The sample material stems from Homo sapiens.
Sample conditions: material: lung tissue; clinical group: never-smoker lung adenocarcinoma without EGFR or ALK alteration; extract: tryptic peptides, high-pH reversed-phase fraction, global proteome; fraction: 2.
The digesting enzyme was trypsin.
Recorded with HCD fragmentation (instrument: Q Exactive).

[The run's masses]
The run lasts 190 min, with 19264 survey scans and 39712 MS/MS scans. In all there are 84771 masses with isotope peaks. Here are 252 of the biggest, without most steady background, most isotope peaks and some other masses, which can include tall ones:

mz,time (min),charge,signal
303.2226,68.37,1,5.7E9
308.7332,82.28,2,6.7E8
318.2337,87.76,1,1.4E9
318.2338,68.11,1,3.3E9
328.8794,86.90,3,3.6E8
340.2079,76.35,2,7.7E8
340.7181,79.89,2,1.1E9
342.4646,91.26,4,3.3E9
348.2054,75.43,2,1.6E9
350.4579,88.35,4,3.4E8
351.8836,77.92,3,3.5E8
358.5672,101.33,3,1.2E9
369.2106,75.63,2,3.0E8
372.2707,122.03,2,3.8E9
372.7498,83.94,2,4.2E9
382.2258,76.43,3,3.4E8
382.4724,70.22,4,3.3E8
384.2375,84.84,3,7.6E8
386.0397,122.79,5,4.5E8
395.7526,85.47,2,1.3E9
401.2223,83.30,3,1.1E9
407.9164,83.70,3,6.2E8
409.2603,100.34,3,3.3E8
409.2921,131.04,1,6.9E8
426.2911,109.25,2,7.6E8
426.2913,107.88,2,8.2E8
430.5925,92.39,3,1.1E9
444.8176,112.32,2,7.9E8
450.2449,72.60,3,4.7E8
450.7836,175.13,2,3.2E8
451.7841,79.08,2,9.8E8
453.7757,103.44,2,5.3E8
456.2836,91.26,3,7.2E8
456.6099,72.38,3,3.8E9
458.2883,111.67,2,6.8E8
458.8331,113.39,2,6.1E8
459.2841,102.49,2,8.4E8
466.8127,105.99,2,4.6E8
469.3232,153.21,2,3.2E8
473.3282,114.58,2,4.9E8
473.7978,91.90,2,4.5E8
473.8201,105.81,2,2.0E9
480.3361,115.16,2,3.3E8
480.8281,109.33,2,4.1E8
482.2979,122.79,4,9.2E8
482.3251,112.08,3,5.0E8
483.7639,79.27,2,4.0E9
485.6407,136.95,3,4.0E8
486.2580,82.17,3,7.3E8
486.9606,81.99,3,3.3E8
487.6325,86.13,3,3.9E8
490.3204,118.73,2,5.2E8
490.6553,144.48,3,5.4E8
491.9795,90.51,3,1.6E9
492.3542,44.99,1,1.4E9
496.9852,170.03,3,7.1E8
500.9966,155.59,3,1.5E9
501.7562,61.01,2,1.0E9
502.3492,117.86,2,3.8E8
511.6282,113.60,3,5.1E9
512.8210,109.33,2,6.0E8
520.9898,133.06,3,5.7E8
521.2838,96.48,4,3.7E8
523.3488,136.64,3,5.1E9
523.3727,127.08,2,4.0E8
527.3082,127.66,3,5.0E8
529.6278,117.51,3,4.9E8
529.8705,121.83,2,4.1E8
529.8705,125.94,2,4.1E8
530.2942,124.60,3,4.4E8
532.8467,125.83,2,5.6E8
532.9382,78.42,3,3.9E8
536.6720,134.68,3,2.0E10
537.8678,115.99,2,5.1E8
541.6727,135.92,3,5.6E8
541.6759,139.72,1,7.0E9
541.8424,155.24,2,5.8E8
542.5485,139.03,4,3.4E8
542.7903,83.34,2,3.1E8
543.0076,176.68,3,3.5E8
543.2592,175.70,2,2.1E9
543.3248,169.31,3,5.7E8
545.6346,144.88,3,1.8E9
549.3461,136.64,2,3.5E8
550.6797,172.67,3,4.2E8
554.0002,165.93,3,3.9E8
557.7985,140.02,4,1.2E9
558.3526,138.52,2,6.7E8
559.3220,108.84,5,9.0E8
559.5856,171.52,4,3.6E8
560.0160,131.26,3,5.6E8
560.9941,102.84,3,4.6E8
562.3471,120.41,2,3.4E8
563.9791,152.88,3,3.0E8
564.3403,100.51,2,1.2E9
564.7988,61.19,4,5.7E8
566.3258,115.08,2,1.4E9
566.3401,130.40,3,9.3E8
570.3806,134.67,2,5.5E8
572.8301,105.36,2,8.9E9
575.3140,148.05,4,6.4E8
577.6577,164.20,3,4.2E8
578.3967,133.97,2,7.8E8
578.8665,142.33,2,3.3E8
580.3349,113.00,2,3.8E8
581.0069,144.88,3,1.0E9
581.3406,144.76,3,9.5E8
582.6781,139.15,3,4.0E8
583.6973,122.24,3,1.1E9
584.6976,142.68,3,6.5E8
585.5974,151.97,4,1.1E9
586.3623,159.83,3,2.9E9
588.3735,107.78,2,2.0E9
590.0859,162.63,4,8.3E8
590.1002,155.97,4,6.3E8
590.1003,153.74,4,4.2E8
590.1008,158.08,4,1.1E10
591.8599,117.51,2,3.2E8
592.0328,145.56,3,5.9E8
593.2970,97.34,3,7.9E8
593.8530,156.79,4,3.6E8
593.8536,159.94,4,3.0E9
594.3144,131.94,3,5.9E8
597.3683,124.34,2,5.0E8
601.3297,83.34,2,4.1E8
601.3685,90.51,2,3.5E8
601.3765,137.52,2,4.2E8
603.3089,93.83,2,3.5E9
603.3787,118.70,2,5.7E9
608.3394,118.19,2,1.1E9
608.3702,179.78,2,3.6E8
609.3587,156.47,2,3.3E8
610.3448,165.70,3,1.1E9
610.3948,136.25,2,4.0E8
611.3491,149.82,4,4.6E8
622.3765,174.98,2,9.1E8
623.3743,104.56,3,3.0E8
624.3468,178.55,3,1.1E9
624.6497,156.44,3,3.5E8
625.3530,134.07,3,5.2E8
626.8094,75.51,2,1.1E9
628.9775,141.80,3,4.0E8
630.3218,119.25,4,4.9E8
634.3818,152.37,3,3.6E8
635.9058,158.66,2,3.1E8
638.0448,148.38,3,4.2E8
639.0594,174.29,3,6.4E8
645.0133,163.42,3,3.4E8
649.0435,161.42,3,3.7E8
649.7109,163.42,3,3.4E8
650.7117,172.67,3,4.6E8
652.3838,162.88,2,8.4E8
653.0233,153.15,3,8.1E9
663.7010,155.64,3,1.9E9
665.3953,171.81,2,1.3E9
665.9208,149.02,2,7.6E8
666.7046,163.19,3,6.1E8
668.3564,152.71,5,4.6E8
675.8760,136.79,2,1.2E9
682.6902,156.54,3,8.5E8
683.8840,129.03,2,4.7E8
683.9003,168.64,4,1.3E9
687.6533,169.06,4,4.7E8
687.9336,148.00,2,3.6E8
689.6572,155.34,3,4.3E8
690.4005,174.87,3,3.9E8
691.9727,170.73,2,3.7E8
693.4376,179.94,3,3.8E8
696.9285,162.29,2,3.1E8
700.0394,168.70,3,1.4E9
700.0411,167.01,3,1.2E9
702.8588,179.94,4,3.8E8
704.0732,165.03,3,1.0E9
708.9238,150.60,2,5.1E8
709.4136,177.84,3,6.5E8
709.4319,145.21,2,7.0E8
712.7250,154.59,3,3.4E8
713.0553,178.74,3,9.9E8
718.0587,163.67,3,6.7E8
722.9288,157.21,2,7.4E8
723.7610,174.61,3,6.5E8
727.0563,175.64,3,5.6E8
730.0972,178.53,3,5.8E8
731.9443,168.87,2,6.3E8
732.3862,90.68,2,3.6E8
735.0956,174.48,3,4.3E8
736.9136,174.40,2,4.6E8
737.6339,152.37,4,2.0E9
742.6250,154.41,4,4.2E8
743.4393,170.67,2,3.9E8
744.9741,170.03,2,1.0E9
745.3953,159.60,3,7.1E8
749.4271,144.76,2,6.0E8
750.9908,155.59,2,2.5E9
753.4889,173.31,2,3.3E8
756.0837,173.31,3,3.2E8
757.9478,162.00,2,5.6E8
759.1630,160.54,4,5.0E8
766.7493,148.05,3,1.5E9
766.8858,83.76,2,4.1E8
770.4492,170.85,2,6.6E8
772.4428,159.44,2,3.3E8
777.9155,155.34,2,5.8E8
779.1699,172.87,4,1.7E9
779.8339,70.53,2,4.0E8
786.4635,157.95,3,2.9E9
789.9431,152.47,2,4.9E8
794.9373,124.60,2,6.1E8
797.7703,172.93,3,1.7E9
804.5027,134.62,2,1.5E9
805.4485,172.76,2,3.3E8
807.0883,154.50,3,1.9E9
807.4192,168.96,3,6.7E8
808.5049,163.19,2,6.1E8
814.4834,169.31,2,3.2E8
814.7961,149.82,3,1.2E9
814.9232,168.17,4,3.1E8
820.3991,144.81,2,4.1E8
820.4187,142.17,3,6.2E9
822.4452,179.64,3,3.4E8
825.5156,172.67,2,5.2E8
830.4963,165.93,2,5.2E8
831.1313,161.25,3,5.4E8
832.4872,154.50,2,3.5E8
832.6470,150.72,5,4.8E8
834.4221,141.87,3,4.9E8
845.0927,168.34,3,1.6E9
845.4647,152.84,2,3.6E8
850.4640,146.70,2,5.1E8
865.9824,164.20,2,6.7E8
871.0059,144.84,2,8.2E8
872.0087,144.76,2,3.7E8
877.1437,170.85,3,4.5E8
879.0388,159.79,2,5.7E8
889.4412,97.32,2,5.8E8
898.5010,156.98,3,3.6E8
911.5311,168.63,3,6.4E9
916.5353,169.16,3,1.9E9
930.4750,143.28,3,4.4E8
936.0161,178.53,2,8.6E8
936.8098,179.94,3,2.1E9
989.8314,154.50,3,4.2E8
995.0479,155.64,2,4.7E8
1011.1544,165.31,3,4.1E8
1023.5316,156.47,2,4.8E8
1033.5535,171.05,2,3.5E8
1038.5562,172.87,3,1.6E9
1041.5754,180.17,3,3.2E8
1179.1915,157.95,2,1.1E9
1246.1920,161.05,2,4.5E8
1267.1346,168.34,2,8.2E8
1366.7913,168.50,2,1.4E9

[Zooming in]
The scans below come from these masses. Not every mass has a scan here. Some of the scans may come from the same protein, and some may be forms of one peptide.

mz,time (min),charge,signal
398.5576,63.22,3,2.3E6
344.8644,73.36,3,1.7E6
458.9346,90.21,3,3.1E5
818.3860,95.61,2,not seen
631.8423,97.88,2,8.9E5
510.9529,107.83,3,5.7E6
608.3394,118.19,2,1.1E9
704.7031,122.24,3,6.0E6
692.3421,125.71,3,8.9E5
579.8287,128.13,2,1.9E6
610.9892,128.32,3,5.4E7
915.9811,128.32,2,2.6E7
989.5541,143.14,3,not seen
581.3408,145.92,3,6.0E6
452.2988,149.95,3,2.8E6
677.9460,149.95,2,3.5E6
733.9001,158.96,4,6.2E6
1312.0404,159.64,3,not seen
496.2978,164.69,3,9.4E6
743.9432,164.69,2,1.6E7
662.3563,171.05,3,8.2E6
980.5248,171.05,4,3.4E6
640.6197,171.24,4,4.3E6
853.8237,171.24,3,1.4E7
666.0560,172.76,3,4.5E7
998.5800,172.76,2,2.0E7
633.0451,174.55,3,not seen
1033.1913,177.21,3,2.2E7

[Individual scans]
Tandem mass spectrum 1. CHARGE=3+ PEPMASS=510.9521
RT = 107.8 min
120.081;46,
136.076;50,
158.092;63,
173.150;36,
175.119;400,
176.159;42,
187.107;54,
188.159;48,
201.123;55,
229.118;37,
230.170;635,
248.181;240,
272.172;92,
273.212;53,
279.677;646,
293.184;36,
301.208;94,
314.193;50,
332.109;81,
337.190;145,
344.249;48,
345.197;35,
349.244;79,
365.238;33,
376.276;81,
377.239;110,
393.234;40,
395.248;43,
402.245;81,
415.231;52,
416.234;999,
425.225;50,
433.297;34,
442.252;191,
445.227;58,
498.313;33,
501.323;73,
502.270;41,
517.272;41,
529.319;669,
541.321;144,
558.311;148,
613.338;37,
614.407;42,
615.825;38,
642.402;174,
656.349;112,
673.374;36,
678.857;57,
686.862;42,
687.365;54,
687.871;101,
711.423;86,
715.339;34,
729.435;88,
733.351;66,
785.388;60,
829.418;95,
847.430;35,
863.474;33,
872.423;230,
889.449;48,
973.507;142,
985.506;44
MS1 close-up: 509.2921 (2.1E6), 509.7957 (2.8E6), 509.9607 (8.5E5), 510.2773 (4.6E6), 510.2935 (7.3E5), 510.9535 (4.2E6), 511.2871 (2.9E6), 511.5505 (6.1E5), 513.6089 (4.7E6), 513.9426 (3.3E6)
Fragment annotation: b2 at 416.234, b3 at 529.319, y4++ at 279.677, cleaved tag at 230.170, y1 at 175.119, y7-NH3 at 872.423, y3-NH3 at 442.252, b4 at 642.402, y9++ at 558.311, y5++ at 337.190, y4-NH3 at 541.321, b7 at 973.507, y5-NH3 at 656.349, b1 at 301.208, b5 at 729.435, b5-H2O at 711.423, int. SED at 332.109, a3 at 501.323, y1-NH3 at 158.092, y6-NH3 at 785.388, y7++ at 445.227, int. IS at 201.123, a1 at 273.212, y2-NH3 at 314.193, y7 at 889.449, y8-NH3 at 985.506, a4 at 614.407, y10++ at 615.825, int. DL at 229.118, y5 at 673.374
Candidate peptides: {"(+229.16)-ADLISEDVQRR": "almost certain"}
From: Rho guanine nucleotide exchange factor 1 (ARHGEF1, Q92888)

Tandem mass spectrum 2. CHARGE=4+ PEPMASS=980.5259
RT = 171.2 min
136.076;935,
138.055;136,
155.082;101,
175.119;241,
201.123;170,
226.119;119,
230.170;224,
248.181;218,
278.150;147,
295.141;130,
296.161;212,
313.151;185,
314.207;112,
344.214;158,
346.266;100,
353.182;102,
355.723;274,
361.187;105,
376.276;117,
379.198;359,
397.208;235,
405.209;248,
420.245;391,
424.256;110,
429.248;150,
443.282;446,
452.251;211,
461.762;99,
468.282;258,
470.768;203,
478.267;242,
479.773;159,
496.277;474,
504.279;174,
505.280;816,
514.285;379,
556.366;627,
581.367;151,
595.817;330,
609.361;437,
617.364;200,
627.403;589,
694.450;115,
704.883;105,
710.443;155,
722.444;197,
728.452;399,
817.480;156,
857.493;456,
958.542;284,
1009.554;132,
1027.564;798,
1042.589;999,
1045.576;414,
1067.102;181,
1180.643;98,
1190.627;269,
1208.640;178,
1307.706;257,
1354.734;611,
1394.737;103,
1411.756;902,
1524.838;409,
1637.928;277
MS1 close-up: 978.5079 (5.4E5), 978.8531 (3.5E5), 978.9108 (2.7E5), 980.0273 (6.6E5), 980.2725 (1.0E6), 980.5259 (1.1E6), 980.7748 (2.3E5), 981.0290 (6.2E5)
Fragment annotation: y9 at 1042.589, Y immonium at 136.076, y13 at 1411.756, y4 M+1 at 505.280, b8-H2O at 1027.564, b3 at 556.366, y12 at 1354.734, b4 at 627.403, int. PPTTV at 496.277, b6 at 857.493, b2 at 443.282, int. PPTTVI at 609.361, b8 at 1045.576, y14 at 1524.838, b5 at 728.452, b7 at 958.542, y15 at 1637.928, b9-H2O at 1190.627, b10 at 1307.706, y3 at 405.209, y1 at 175.119, int. PPTT at 397.208, cleaved tag at 230.170, int. PPT at 296.161, y5 at 617.364, int. PSQ at 313.151, y20++ at 1067.102, b9 at 1208.640, y4 at 504.279, int. VT at 201.123, b1 at 344.214, y7 at 817.480, b5-H2O at 710.443, int. PPT-H2O at 278.150, int. PSQ-H2O at 295.141, int. QP at 226.119, int. TVI at 314.207, y13-NH3 at 1394.737, int. GP at 155.082, a9 at 1180.643
Candidate peptides: {"(+229.16)-NVIATETSYVTGSTMPPTTVILGPSQPQSLIVTER at M+2": "almost certain"}
From: Desmoglein-2 (DSG2, Q14126)

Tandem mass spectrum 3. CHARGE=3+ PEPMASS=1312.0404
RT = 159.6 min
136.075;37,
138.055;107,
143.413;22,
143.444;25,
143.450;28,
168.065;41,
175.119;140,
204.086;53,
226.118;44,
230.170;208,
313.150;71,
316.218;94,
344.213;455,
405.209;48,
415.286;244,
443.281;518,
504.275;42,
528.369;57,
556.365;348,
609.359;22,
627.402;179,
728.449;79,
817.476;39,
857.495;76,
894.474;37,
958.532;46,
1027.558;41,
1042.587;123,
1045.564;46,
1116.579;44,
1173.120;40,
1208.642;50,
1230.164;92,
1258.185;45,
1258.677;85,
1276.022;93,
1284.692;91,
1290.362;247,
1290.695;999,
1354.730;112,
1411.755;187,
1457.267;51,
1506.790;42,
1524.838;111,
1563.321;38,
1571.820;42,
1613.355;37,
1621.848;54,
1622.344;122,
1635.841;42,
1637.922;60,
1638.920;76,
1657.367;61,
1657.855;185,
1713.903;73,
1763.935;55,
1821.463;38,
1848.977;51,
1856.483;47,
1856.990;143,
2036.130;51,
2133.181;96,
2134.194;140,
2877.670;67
Fragment annotation: prec-CH4SO+++ M+1 at 1290.695, b2 at 443.281, b1 at 344.213, b3 at 556.365, prec-CH4SO+++ at 1290.362, a2 at 415.286, cleaved tag at 230.170, y13 at 1411.755, b4 at 627.402, y1 at 175.119, y20 M+1 at 2134.194, y9 at 1042.587, y12 at 1354.730, y14 at 1524.838, y20 at 2133.181, a1 at 316.218, b5 at 728.449, b6 at 857.495, y15 M+1 at 1638.920, int. PSQ at 313.150, y15 at 1637.922, a3 at 528.369, y19 at 2036.130, b9 at 1208.642, y3 at 405.209, b7 at 958.532, b8 at 1045.564, int. QP at 226.118, b14-H2O at 1635.841, y4 at 504.275, b8-H2O at 1027.558, y7 at 817.476, Y immonium at 136.075, int. PPTTVI at 609.359
Candidate peptides: {"(+229.16)-NVIATETSYVTGSTM(+15.99)PPTTVILGPSQPQSLIVTER at M+1": "highly likely"}
From: Desmoglein-2 (DSG2, Q14126)

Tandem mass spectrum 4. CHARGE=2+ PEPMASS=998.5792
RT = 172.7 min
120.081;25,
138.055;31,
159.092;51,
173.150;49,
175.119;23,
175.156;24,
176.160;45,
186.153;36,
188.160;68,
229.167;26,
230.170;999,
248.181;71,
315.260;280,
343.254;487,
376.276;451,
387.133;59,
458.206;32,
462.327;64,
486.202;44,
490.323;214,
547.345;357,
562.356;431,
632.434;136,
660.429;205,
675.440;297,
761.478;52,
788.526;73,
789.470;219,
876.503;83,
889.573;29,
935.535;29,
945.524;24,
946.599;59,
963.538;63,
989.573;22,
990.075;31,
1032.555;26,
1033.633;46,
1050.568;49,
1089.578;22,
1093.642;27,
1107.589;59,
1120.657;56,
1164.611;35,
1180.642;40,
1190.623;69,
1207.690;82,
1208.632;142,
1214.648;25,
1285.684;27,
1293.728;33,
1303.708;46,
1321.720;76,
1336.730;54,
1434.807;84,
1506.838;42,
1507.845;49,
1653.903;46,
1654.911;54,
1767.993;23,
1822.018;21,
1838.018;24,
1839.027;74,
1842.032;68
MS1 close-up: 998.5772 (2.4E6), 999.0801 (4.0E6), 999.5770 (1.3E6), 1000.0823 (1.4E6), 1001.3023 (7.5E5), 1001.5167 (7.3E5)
Fragment annotation: cleaved tag at 230.170, b1 at 343.254, y1 at 376.276, y2 at 562.356, b3 at 547.345, y3 at 675.440, a1 at 315.260, b5 at 789.470, b2 at 490.323, b4 at 660.429, b10 at 1208.632, a4 at 632.434, b12 at 1434.807, b6 at 876.503, y9 at 1207.690, b11 at 1321.720, y4 at 788.526, b10-H2O at 1190.623, a2 at 462.327, b7 at 963.538, y6 at 946.599, b9 at 1107.589, y8 at 1120.657, y10 at 1336.730, y13 M+1 at 1654.911, a5 at 761.478, W immonium at 159.092, y12 M+1 at 1507.845, b8 at 1050.568, y13 at 1653.903, y7 at 1033.633, b11-H2O at 1303.708, y12 at 1506.838, a10 at 1180.642, a11 at 1293.728, prec-NH3++ at 990.075, a7 at 935.535, y5 at 889.573, b8-H2O at 1032.555, F immonium at 120.081, b7-H2O at 945.524, prec-H2O++ at 989.573, b9-H2O at 1089.578
Candidate peptides: {"(+229.16)-LFGIESSSGTILWK(+229.16)": "almost certain"}
From: ER membrane protein complex subunit 1 (EMC1, Q8N766)

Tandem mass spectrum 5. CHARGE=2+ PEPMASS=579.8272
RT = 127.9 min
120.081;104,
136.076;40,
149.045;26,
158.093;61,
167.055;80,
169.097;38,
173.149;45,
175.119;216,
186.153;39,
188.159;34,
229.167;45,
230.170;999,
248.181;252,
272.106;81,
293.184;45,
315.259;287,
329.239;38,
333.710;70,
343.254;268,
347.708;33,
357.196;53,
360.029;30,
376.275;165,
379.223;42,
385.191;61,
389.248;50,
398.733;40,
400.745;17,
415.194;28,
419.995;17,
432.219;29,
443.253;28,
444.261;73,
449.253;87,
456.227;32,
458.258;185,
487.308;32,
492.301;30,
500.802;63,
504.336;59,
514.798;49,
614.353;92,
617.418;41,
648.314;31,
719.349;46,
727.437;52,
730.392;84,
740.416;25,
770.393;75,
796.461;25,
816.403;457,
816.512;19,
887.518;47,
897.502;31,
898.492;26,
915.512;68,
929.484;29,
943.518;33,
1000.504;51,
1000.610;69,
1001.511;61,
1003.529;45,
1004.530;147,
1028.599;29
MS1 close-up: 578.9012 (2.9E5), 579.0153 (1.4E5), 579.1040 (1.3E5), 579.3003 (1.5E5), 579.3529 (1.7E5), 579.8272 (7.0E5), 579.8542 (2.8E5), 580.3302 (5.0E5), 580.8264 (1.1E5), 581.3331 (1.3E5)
Fragment annotation: cleaved tag at 230.170, y8 at 816.403, a1 at 315.259, b1 at 343.254, y1 at 175.119, b4 at 614.353, int. PAC at 272.106, y1-NH3 at 158.093, int. PACI at 385.191, b5 at 727.437, y7 at 719.349, int. PACIA at 456.227, y6 at 648.314, y4 at 432.219, y4-NH3 at 415.194
Candidate peptides: {"(+229.16)-IPACIAGER": "almost certain"}
From: Neutrophil defensin 3 (DEFA3, P59666) (or a close relative)

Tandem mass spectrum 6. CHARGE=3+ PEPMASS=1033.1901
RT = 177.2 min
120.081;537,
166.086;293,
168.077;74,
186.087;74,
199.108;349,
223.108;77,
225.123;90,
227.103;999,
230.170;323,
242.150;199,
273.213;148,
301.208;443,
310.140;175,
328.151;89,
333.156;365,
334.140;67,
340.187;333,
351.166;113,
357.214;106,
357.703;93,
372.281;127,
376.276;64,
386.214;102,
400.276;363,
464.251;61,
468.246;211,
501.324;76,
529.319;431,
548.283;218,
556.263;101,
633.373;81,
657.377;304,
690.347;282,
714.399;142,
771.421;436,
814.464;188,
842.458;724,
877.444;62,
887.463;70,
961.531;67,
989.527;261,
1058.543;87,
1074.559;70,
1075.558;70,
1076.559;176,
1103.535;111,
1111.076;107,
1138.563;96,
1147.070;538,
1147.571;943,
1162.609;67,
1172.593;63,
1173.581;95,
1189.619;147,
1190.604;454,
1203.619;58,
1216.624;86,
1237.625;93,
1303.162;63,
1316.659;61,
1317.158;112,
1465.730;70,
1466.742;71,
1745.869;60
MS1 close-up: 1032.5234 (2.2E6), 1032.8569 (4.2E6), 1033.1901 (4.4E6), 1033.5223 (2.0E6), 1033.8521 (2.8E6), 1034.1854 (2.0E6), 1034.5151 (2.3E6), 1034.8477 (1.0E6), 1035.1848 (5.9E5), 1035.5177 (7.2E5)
Fragment annotation: int. PE at 227.103, b19++ M+1 at 1147.571, b7 at 842.458, b19++ at 1147.070, F immonium at 120.081, b10 at 1190.604, b1 at 301.208, b6 at 771.421, b3 at 529.319, y3-H2O at 333.156, b2 at 400.276, int. PE-CO at 199.108, int. IPE at 340.187, cleaved tag at 230.170, b4 at 657.377, y1 at 166.086, y6 at 690.347, b8 at 989.527, int. DLYR at 548.283, int. PELQ at 468.246, int. LQ at 242.150, a7 at 814.464, b9 at 1076.559, int. PET-H2O at 310.140, a1 at 273.213, b5 at 714.399, a2 at 372.281, y3 at 351.166, b22++ M+1 at 1317.158, int. PETLD at 556.263, b19-NH3++ at 1138.563, b10-NH3 at 1173.581, y10 at 1237.625, int. PET at 328.151, b9-H2O at 1058.543, y2 at 223.108, a3 at 501.324, int. QG at 186.087, y12 M+1 at 1466.742, y12 at 1465.730, y9 M+1 at 1075.558, y9 at 1074.559, a10 at 1162.609, a8 at 961.531, y3-NH3 at 334.140, b10-H2O at 1172.593, b22++ at 1316.659, y4 at 464.251, b15 at 1745.869, b20++ at 1203.619
Candidate peptides: {"(+229.16)-AVEQGGAFSNPETLDLYRDIPELQGF at M+2": "almost certain"}
From: Acetoacetyl-CoA synthetase (AACS, Q86V21)

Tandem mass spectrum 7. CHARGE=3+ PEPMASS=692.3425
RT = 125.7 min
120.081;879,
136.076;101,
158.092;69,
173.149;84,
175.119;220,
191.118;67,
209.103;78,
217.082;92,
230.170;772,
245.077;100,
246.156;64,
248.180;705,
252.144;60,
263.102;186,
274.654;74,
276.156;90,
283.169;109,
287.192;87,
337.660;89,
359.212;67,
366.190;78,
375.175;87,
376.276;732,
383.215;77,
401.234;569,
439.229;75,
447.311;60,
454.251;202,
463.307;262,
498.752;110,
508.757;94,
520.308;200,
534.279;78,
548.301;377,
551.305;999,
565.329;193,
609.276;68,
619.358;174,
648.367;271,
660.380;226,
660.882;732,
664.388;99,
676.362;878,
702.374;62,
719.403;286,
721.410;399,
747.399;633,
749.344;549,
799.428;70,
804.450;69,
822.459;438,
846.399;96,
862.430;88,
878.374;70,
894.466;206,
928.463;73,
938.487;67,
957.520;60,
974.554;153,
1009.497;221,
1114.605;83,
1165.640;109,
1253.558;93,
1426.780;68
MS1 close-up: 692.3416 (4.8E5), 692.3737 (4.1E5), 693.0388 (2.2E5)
Fragment annotation: y5 at 551.305, F immonium at 120.081, b4 at 676.362, cleaved tag at 230.170, b5 at 747.399, b2 at 401.234, y8 at 822.459, y7 at 721.410, b3 at 548.301, a5 at 719.403, a4 at 648.367, b7 at 1009.497, y1 at 175.119, b6 at 894.466, y4 at 454.251, a3 at 520.308, int. FD at 263.102, int. DE at 245.077, y6 at 664.388, b9 at 1253.558, int. DT at 217.082, y5++ at 276.156, b1 at 287.192, int. AH at 209.103, y3-NH3 at 366.190, y5-NH3 at 534.279, y3 at 383.215, y1-NH3 at 158.092, y8-H2O at 804.450, y2 at 246.156
Candidate peptides: {"(+229.16)-GNFQAFDEDTGLPAHAR": "almost certain"}
From: Desmoglein-2 (DSG2, Q14126)

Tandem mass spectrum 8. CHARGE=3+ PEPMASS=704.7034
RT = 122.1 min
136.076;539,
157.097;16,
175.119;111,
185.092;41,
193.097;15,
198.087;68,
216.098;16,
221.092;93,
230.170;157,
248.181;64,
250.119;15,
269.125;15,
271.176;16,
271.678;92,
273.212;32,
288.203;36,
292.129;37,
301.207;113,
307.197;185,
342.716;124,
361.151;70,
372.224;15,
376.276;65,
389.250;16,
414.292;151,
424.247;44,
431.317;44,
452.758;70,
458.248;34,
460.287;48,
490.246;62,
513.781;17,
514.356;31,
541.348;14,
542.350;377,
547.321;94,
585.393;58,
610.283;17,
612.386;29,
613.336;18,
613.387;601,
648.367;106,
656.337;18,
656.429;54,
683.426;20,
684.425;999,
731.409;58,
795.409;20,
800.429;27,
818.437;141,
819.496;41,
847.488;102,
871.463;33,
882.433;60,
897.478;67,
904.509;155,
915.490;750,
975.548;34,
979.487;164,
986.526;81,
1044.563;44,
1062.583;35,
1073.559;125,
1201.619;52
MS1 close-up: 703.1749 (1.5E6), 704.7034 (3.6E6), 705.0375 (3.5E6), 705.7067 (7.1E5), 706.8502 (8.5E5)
Fragment annotation: b5 at 684.425, y9-CH4SO at 915.490, b4 at 613.387, Y immonium at 136.076, b3 at 542.350, y9 at 979.487, cleaved tag at 230.170, b7 at 904.509, b2 at 414.292, y8-CH4SO at 818.437, y11-CH4SO at 1073.559, b1 at 301.207, y1 at 175.119, y6 at 648.367, b6 at 847.488, y5 at 547.321, int. YG at 221.092, y10-CH4SO at 986.526, int. GAS-H2O at 198.087, y9++ at 490.246, y8 at 882.433, a4 at 585.393, y7-CH4SO at 731.409, a5 at 656.429, y13-CH4SO at 1201.619, y4 at 460.287, b9-H2O at 1044.563, int. PS at 185.092, a6 at 819.496, int. AYG at 292.129, y2 at 288.203, b9 at 1062.583, b8 at 975.548, y9-CH4SO++ at 458.248, a1 at 273.212, a3 at 514.356, y7 at 795.409, int. GAS at 216.098, int. PS-CO at 157.097, y3 at 389.250, y2-NH3 at 271.176, y3-NH3 at 372.224, int. YG-CO at 193.097
Candidate peptides: {"(+229.16)-ALQAAYGASAPSM(+15.99)TSATLR": "almost certain"}
From: Aldo-keto reductase family 7 member A3 (AKR7A3, O95154)

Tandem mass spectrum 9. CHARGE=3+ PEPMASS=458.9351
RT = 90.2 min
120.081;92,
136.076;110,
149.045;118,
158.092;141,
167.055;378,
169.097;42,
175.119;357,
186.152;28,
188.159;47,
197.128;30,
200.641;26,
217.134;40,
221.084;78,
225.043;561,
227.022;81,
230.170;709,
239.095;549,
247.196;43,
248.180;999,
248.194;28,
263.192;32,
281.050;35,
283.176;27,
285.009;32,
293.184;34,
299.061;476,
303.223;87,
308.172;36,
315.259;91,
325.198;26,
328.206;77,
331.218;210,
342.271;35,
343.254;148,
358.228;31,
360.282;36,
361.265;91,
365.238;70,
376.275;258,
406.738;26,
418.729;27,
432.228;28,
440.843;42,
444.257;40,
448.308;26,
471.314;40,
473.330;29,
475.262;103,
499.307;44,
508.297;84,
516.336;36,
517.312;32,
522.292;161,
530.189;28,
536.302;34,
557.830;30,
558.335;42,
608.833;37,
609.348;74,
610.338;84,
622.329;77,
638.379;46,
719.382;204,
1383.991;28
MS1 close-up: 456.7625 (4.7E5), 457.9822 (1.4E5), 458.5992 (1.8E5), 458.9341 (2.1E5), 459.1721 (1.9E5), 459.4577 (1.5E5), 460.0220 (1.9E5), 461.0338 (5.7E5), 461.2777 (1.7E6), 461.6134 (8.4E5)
Fragment annotation: cleaved tag at 230.170, y1 at 175.119, b1 at 331.218, y7 at 719.382, b8++ at 522.292, y1-NH3 at 158.092, y5 at 475.262, F immonium at 120.081, a1 at 303.223, b4++ at 328.206, y6 at 622.329, b4-NH3 at 638.379, b3 at 499.307, a3 at 471.314, int. PAR at 325.198
Candidate peptides: {"(+229.16)-TPARPFGSVGR at M+1": "almost certain"}
From: Centrosomal protein of 170 kDa protein B (CEP170B, Q9Y4F5)

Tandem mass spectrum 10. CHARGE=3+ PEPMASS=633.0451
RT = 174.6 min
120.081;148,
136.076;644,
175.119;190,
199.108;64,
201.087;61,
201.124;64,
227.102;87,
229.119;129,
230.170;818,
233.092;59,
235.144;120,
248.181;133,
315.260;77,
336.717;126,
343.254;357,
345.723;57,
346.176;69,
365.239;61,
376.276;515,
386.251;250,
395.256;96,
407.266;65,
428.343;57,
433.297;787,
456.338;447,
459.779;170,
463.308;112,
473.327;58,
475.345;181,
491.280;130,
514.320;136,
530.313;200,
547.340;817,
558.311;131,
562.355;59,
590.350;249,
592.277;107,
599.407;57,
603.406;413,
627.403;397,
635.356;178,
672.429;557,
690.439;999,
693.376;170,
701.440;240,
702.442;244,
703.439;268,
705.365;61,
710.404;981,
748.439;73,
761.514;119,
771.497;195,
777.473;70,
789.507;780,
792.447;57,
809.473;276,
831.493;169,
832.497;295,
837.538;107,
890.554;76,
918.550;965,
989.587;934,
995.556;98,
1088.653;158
Fragment annotation: b4 at 690.439, y4 at 710.404, b6 at 918.550, b7 at 989.587, cleaved tag at 230.170, y3 at 547.340, y2 at 433.297, b5 at 789.507, Y immonium at 136.076, b4-H2O at 672.429, y1 at 376.276, b2 at 456.338, b3 at 603.406, b1 at 343.254, y5 at 809.473, y3-NH3 at 530.313, b5-H2O at 771.497, y4-NH3 at 693.376, b8 at 1088.653, F immonium at 120.081, int. VE at 229.119, a5 at 761.514, a1 at 315.260, a6 at 890.554, int. VE-CO at 201.124, int. EA at 201.087, y5-NH3 at 792.447, a2 at 428.343
Candidate peptides: {"(+229.16)-LIFSVEAVVYNGK(+229.16)": "almost certain"}
From: Acetoacetyl-CoA synthetase (AACS, Q86V21)

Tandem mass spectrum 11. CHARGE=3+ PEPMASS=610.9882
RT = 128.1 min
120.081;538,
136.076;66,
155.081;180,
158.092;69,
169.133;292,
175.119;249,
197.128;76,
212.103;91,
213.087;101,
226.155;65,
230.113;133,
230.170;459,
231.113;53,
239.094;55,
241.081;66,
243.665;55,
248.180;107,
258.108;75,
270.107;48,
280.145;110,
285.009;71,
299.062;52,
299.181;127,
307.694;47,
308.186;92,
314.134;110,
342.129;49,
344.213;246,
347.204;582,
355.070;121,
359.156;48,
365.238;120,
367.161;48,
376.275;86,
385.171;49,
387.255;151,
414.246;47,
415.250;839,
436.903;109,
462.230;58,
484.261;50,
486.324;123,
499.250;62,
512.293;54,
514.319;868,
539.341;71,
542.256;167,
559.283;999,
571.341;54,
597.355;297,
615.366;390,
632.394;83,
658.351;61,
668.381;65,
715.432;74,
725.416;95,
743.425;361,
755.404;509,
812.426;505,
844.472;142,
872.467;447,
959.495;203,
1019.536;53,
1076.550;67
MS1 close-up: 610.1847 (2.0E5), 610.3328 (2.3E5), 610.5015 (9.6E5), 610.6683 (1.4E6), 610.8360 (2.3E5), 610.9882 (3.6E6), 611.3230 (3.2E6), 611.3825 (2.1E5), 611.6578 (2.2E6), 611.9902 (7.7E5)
Fragment annotation: y5 at 559.283, b3 at 514.319, b2 at 415.250, y3 at 347.204, F immonium at 120.081, y7 at 755.404, y8 at 812.426, cleaved tag at 230.170, b6 at 872.467, b4 at 615.366, b5 at 743.425, b4-H2O at 597.355, int. PV-CO at 169.133, y1 at 175.119, b1 at 344.213, y9 at 959.495, int. GP at 155.081, y5-NH3 at 542.256, a2 at 387.255, a6 at 844.472, int. TQ at 230.113, a3 at 486.324, y5++ at 280.145, int. PDT at 314.134, int. PD at 213.087, b5-H2O at 725.416, int. TQ-H2O at 212.103, int. PV at 197.128, int. QE at 258.108, a5 at 715.432, y1-NH3 at 158.092, b8 at 1076.550, y6 at 658.351, y4 at 462.230, b7 at 1019.536, int. PDTA at 385.171, int. TQE at 359.156
Candidate peptides: {"(+229.16)-NAVTQEFGPVPDTAR": "almost certain"}
From: Aconitate hydratase, mitochondrial (ACO2, Q99798)

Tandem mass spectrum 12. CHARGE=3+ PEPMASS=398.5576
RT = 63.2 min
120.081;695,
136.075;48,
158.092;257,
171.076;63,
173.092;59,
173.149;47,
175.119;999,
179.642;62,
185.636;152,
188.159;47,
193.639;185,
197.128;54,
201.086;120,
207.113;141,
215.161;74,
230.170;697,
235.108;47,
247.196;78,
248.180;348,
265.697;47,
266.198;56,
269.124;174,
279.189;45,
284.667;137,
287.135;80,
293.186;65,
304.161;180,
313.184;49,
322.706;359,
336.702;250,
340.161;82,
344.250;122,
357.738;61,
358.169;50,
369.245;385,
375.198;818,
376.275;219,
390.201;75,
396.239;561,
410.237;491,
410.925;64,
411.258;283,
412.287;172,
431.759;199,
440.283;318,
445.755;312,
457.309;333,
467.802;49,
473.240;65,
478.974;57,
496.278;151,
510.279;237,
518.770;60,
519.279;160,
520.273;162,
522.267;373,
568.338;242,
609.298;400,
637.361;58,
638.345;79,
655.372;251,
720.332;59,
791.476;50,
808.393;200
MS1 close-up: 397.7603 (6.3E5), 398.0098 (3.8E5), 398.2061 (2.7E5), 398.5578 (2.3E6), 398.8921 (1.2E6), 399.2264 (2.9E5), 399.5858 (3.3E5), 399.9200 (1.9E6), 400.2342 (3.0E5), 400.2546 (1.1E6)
Fragment annotation: y1 at 175.119, y3 at 375.198, cleaved tag at 230.170, F immonium at 120.081, b5++ at 410.237, y5 at 609.298, y4 at 522.267, b2 at 457.309, b2-NH3 at 440.283, b6++ at 445.755, y1-NH3 at 158.092, b4-NH3 at 655.372, b4++ at 336.702, b3-NH3 at 568.338, b7++ at 510.279, y7 at 808.393, b1++ at 193.639, y2 at 304.161, int. SF-CO at 207.113, int. AE at 201.086, y2-NH3 at 287.135, b3++ at 293.186, int. AE-CO at 173.092, y6-NH3 at 720.332, y3-NH3 at 358.169, int. SF at 235.108
Candidate peptides: {"(+229.16)-RAQSFAER": "almost certain"}
From: Phosphoribosyl pyrophosphate synthase-associated protein 2 (PRPSAP2, O60256)

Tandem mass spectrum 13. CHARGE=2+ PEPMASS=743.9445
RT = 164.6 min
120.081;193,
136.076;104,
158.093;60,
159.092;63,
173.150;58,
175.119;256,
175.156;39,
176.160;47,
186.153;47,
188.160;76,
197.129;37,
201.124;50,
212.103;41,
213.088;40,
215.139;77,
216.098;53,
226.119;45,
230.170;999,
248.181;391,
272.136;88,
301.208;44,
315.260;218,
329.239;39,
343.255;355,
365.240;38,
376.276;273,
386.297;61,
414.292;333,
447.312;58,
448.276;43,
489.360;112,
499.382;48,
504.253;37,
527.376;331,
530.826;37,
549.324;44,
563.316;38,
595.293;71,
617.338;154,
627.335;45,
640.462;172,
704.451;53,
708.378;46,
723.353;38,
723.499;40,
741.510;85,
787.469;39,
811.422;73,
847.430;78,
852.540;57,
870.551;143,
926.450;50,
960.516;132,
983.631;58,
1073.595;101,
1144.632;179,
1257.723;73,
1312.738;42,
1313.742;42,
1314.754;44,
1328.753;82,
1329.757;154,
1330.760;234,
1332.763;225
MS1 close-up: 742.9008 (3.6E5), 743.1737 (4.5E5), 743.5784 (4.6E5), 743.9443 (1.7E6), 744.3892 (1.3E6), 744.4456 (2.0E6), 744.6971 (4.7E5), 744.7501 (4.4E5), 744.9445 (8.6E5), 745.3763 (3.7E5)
Fragment annotation: cleaved tag at 230.170, b1 at 343.255, b2 at 414.292, b3 at 527.376, y1 at 175.119, a1 at 315.260, y10 at 1144.632, b4 at 640.462, y5 at 617.338, b6 at 870.551, y8 at 960.516, y9 at 1073.595, y2-NH3 at 272.136, b5 at 741.510, y7 at 847.430, int. LT at 215.139, a2 at 386.297, y1-NH3 at 158.093, b7 at 983.631, b6-H2O at 852.540, int. SQ at 216.098, int. LS at 201.124, a3 at 499.382, b5-H2O at 723.499, y4 at 504.253, int. LT-H2O at 197.129
Candidate peptides: {"(+229.16)-LALLTELSQNR": "almost certain"}
From: Vacuolar protein sorting-associated protein 8 homolog (VPS8, Q8N3P4)

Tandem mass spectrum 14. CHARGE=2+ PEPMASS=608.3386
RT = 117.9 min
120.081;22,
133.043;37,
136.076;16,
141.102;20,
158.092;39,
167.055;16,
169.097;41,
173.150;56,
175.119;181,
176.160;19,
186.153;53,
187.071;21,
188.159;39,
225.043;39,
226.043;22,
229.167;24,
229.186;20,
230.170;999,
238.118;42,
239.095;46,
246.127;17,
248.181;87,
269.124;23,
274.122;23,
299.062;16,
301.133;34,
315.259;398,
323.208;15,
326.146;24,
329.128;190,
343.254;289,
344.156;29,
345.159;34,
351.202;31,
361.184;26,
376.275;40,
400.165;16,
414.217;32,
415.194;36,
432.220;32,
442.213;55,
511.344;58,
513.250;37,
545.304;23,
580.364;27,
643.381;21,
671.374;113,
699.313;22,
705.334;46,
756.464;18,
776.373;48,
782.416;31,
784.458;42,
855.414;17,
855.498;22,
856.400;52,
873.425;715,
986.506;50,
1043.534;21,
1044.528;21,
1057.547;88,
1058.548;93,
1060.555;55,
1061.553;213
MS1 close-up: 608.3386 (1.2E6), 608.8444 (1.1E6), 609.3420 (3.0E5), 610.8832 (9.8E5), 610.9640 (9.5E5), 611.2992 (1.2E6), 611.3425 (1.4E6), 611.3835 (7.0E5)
Against scan 5, the neutral mass is about 57.02 Da heavier. Recurring here: that scan's b1, y1 and y4. Moved by the same mass: scan 5's b4 to 671.374, b5 to 784.458, y6 to 705.334, y7 to 776.373, y8 to 873.425.
Fragment annotation: cleaved tag at 230.170, y8 at 873.425, a1 at 315.259, b1 at 343.254, int. PAC(+57.02) at 329.128, y1 at 175.119, b4 at 671.374, b3 at 511.344, int. PAC(+57.02)I at 442.213, y8-NH3 at 856.400, y7 at 776.373, y6 at 705.334, b5 at 784.458, int. PA at 169.097, y1-NH3 at 158.092, C(cam) immonium at 133.043, int. PAC(+57.02)IA at 513.250, y4-NH3 at 415.194, int. AC(+57.02)I at 345.159, y4 at 432.220, y3-NH3 at 344.156, y3 at 361.184, int. C(+57.02)I at 274.122, y5 at 545.304, b6 at 855.498, int. GE at 187.071, a4 at 643.381, int. PA-CO at 141.102, a5 at 756.464, int. C(+57.02)I-CO at 246.127, y8-H2O at 855.414
Candidate peptides: {"(+229.16)-IPAC(+57.02)IAGER": "almost certain"}
From: Neutrophil defensin 3 (DEFA3, P59666) (or a close relative)

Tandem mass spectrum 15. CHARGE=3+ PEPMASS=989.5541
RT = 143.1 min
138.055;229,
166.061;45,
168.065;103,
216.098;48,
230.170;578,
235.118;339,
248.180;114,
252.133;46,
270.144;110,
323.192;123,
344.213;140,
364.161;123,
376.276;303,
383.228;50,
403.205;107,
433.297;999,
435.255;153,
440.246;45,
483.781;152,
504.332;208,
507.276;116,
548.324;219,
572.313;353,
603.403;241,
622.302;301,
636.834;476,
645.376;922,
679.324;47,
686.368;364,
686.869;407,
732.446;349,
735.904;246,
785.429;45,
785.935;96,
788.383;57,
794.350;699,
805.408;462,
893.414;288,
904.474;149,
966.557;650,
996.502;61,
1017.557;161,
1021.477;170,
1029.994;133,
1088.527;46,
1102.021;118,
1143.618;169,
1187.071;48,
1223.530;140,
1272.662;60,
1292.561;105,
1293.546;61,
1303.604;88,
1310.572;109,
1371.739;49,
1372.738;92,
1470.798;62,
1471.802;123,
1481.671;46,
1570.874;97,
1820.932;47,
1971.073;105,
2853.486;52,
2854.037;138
Fragment annotation: y6 at 966.557, cleaved tag at 230.170, b9++ at 636.834, b10++ M+1 at 686.869, b10++ at 686.368, b8++ at 572.313, y4 at 732.446, y1 at 376.276, b11++ at 735.904, y3 at 603.403, y2 at 504.332, b8 at 1143.618, y5++ at 435.255, y6++ at 483.781, b11 M+1 at 1471.802, int. PHE at 364.161, b12++ M+1 at 785.935, b10 M+1 at 1372.738, b11 at 1470.798, b9 at 1272.662, b10 at 1371.739, b12++ at 785.429
Candidate peptides: {"(+229.16)-RIEESAIDEVVVTNTIPHEVQK(+229.16) at M+2": "almost certain"}
From: Phosphoribosyl pyrophosphate synthase-associated protein 2 (PRPSAP2, O60256)

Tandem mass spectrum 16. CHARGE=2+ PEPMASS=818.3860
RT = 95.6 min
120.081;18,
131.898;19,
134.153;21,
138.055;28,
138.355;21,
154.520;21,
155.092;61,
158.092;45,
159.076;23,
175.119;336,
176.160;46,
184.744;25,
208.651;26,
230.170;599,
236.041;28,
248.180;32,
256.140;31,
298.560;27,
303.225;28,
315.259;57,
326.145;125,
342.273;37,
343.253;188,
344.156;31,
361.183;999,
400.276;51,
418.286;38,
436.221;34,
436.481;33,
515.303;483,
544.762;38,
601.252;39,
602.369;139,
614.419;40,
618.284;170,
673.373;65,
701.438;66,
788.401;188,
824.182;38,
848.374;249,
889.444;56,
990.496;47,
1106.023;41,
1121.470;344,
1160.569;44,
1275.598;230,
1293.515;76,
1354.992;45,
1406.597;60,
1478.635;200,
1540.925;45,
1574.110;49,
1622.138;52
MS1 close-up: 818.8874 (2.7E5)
Fragment annotation: y3 at 361.183, cleaved tag at 230.170, b3 at 515.303, y11 at 1121.470, y1 at 175.119, y8 at 848.374, b11 at 1275.598, b1 at 343.253, b6 at 788.401, y6 at 618.284, y13 at 1293.515, b5 at 673.373, a1 at 315.259, b7 at 889.444, b2 at 400.276, y1-NH3 at 158.092, b10 at 1160.569, y6-NH3 at 601.252, y3-NH3 at 344.156, int. AS at 159.076
Candidate peptides: {"(+229.16)-LGDASDTEAADGER": "almost certain"}
From: Centrosomal protein of 170 kDa protein B (CEP170B, Q9Y4F5)

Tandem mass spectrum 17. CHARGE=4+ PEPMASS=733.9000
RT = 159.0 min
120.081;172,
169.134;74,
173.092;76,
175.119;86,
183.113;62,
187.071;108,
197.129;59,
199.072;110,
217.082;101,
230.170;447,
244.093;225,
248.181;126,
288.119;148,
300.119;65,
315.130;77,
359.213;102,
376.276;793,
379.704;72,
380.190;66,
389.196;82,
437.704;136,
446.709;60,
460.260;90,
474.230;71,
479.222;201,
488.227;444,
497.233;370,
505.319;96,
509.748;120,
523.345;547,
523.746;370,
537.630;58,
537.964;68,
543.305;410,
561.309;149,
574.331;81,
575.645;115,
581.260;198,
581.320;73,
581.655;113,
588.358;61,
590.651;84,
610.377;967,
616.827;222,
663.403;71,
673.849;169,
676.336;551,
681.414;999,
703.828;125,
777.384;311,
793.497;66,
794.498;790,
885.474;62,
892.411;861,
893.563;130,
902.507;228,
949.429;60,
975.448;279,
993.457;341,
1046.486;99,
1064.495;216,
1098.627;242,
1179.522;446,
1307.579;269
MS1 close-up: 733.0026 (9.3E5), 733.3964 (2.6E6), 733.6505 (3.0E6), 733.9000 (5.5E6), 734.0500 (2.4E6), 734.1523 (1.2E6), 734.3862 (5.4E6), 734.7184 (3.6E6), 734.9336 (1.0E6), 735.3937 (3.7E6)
Fragment annotation: cleaved tag at 230.170, y10 at 1098.627, y8 at 902.507, b8++ at 616.827, F immonium at 120.081, b9++ at 673.849, y1 at 175.119, y5 at 574.331, b4++ at 379.704, y8-NH3 at 885.474
Candidate peptides: {"(+229.16)-NREEVIFDNLM(+15.99)LNPVSQLSQAIR at M+1": "about even"}
From: Centrosomal protein of 170 kDa protein B (CEP170B, Q9Y4F5), if the peptide is right

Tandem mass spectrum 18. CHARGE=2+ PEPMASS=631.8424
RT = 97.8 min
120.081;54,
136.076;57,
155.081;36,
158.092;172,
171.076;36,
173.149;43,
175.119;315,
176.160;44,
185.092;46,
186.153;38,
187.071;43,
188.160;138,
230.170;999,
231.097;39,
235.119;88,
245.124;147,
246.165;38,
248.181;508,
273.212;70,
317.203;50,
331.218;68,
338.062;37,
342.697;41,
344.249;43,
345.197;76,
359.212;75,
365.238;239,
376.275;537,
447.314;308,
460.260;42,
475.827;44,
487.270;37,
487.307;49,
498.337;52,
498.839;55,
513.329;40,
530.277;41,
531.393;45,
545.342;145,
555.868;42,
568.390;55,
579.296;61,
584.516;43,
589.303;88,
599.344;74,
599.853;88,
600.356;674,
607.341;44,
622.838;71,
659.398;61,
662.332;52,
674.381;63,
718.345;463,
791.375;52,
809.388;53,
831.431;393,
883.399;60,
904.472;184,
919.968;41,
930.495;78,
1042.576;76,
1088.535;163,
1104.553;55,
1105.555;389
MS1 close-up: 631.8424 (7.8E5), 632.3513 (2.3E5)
Fragment annotation: cleaved tag at 230.170, b4 at 718.345, b5 at 831.431, y1 at 175.119, y8 at 904.472, y1-NH3 at 158.092, y2-NH3 at 245.124, y5 at 545.342, b3 at 589.303, b6 at 930.495, b1 at 359.212, prec-H2O++ at 622.838, a1 at 331.218, y6 at 674.381, b2 at 460.260
Candidate peptides: {"(+229.16)-ETEELVASR": "almost certain"}
From: Guanine nucleotide exchange protein SMCR8 (SMCR8, Q8TEV9)

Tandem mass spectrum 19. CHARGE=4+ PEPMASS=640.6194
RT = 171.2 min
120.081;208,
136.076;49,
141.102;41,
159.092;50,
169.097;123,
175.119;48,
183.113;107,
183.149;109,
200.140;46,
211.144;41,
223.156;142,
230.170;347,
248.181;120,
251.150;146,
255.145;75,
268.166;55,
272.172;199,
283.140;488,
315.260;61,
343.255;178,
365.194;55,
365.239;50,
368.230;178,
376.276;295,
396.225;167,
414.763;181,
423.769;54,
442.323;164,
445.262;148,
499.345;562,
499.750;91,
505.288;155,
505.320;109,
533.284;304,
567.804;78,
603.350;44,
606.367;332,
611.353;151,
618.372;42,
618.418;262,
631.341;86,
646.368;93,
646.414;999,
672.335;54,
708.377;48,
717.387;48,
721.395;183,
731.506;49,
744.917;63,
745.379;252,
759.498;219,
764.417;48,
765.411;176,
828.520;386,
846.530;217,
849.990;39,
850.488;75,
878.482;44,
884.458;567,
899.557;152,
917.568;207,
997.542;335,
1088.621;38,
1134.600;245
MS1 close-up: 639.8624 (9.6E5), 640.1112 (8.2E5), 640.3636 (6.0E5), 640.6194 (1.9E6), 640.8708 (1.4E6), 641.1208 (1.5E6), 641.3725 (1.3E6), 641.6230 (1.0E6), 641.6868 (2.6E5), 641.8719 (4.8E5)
Fragment annotation: b4 at 646.414, y5 at 884.458, b3 at 499.345, int. PAN at 283.140, b6-H2O at 828.520, cleaved tag at 230.170, y6 at 997.542, y3 at 606.367, int. PANIH at 533.284, y1 at 376.276, a4 at 618.418, y7 at 1134.600, b5 at 759.498, b6 at 846.530, F immonium at 120.081, b7 at 917.568, y4 at 721.395, b1 at 343.255, y11++ at 765.411, int. IPAN at 396.225, b2 at 442.323, b7-H2O at 899.557, int. IH at 251.150, int. IH-CO at 223.156, int. PA at 169.097, int. IP-CO at 183.149, y2 at 505.320, int. PANIHI at 646.368, y7++ at 567.804, a1 at 315.260, int. NIH at 365.194, Y immonium at 136.076, a5 at 731.506, y10-NH3++ at 708.377, int. PA-CO at 141.102, int. IP at 211.144
Candidate peptides: {"(+229.16)-LVGFISAIPANIHIYDTEK(+229.16)": "almost certain"}
From: Glycylpeptide N-tetradecanoyltransferase 1 (NMT1, P30419)

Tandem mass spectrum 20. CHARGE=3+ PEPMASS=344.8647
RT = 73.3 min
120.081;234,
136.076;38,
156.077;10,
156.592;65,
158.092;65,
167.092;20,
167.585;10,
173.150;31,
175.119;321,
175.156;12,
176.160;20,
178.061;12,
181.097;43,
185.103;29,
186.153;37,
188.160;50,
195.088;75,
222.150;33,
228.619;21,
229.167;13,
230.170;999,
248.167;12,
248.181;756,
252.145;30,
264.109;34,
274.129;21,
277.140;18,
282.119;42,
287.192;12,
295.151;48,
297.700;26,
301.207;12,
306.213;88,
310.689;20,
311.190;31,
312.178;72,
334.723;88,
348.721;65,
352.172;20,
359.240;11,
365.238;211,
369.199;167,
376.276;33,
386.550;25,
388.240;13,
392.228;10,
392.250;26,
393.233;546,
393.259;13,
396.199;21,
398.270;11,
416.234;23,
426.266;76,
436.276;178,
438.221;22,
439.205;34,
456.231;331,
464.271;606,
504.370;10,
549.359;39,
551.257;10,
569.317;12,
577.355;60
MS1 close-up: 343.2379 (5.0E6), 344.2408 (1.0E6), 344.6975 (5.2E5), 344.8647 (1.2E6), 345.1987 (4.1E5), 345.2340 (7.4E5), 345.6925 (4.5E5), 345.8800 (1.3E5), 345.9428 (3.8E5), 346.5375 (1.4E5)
Fragment annotation: cleaved tag at 230.170, b2 at 464.271, b1 at 393.233, y4 at 456.231, y1 at 175.119, a1 at 365.238, a2 at 436.276, y3 at 369.199, int. GH at 195.088, y2 at 312.178, y2++ at 156.592, y1-NH3 at 158.092, b3 at 577.355, y2-NH3 at 295.151, int. SGH at 282.119, a3 at 549.359, Y immonium at 136.076, int. SGH-H2O at 264.109, y4-NH3 at 439.205, y3++ at 185.103, y4-H2O at 438.221, y4++ at 228.619, y3-NH3 at 352.172, int. GH-CO at 167.092, y5 at 569.317
Candidate peptides: {"(+229.16)-YALSGHR": "almost certain"}
From: Platelet-activating factor acetylhydrolase IB subunit beta (PAFAH1B1, P43034)

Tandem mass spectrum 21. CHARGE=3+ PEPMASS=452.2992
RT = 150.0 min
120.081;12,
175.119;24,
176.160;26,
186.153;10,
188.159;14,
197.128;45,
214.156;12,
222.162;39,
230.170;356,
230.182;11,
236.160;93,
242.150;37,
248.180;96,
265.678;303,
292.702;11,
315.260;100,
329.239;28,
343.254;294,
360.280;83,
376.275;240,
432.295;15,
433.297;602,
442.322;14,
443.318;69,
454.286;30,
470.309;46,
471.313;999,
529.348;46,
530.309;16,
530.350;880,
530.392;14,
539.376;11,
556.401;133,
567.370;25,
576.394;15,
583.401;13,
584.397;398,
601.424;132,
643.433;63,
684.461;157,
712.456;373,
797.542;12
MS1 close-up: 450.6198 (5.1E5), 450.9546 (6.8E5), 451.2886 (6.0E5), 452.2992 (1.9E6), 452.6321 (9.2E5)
Fragment annotation: b2 at 471.313, y3 at 530.350, y2 at 433.297, b3 at 584.397, b4 at 712.456, cleaved tag at 230.170, y3++ at 265.678, b1 at 343.254, y1 at 376.275, a4 at 684.461, a3 at 556.401, a1 at 315.260, a2 at 443.318, y4 at 643.433, int. QL at 242.150, b2-NH3 at 454.286, b3-NH3 at 567.370, int. QL-CO at 214.156
Candidate peptides: {"(+229.16)-IQLQLPGK(+229.16)": "almost certain"}
From: Rho guanine nucleotide exchange factor 10 (ARHGEF10, O15013)

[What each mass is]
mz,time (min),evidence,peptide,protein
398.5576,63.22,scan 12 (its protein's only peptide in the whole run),(+229.16)-RAQSFAER,PRPSAP2 (rests on one peptide)
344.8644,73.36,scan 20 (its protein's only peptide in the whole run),(+229.16)-YALSGHR,PAFAH1B1 (rests on one peptide)
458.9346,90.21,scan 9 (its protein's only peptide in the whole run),(+229.16)-TPARPFGSVGR at M+1,CEP170B (rests on one peptide)
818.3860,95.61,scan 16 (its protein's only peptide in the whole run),(+229.16)-LGDASDTEAADGER,CEP170B (rests on one peptide)
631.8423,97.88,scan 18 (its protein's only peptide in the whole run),(+229.16)-ETEELVASR,SMCR8 (rests on one peptide)
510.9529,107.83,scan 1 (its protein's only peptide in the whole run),(+229.16)-ADLISEDVQRR,ARHGEF1 (rests on one peptide)
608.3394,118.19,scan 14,(+229.16)-IPAC(+57.02)IAGER,DEFA3 (or a close relative)
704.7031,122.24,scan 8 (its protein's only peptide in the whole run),(+229.16)-ALQAAYGASAPSM(+15.99)TSATLR,AKR7A3 (rests on one peptide)
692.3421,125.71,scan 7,(+229.16)-GNFQAFDEDTGLPAHAR,DSG2
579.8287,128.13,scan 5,(+229.16)-IPACIAGER,DEFA3 (or a close relative)
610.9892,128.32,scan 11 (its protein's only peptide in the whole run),(+229.16)-NAVTQEFGPVPDTAR,ACO2 (rests on one peptide)
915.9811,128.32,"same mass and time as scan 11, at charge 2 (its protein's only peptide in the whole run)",(+229.16)-NAVTQEFGPVPDTAR,ACO2 (rests on one peptide)
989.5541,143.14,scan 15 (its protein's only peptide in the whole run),(+229.16)-RIEESAIDEVVVTNTIPHEVQK(+229.16) at M+2,PRPSAP2 (rests on one peptide)
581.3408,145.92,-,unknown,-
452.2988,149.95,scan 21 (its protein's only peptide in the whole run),(+229.16)-IQLQLPGK(+229.16),ARHGEF10 (rests on one peptide)
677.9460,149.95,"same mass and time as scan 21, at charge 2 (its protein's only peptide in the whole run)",(+229.16)-IQLQLPGK(+229.16),ARHGEF10 (rests on one peptide)
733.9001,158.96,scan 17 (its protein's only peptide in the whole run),(+229.16)-NREEVIFDNLM(+15.99)LNPVSQLSQAIR at M+1 (only a guess),"CEP170B, if the peptide is right (rests on one peptide)"
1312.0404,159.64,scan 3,(+229.16)-NVIATETSYVTGSTM(+15.99)PPTTVILGPSQPQSLIVTER at M+1,DSG2
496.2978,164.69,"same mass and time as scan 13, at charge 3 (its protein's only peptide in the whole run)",(+229.16)-LALLTELSQNR,VPS8 (rests on one peptide)
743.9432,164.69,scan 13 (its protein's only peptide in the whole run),(+229.16)-LALLTELSQNR,VPS8 (rests on one peptide)
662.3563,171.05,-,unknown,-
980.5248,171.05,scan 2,(+229.16)-NVIATETSYVTGSTMPPTTVILGPSQPQSLIVTER at M+2,DSG2
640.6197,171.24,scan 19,(+229.16)-LVGFISAIPANIHIYDTEK(+229.16),NMT1
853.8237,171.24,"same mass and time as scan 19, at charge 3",(+229.16)-LVGFISAIPANIHIYDTEK(+229.16),NMT1
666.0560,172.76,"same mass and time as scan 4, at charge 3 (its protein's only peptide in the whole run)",(+229.16)-LFGIESSSGTILWK(+229.16),EMC1 (rests on one peptide)
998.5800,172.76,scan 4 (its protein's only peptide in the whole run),(+229.16)-LFGIESSSGTILWK(+229.16),EMC1 (rests on one peptide)
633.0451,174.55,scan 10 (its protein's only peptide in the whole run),(+229.16)-LIFSVEAVVYNGK(+229.16),AACS (rests on one peptide)
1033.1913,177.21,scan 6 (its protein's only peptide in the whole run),(+229.16)-AVEQGGAFSNPETLDLYRDIPELQGF at M+2,AACS (rests on one peptide)

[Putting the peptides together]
- Scans 2, 3 and 7: 2 peptides of Desmoglein-2 (DSG2, Q14126). These scans cover residues 411-427 and 932-966 of its 1118 residues.
- Scans 6 and 10: 2 peptides of Acetoacetyl-CoA synthetase (AACS, Q86V21). These scans cover residues 203-215 and 647-672 of its 672 residues.
- Scans 9 and 16: 2 peptides of Centrosomal protein of 170 kDa protein B (CEP170B, Q9Y4F5). These scans cover residues 485-495 and 1131-1144 of its 1589 residues. Scan 17 may belong here too.
- Scans 12 and 15: 2 peptides of Phosphoribosyl pyrophosphate synthase-associated protein 2 (PRPSAP2, O60256). These scans cover residues 195-202 and 309-330 of its 369 residues.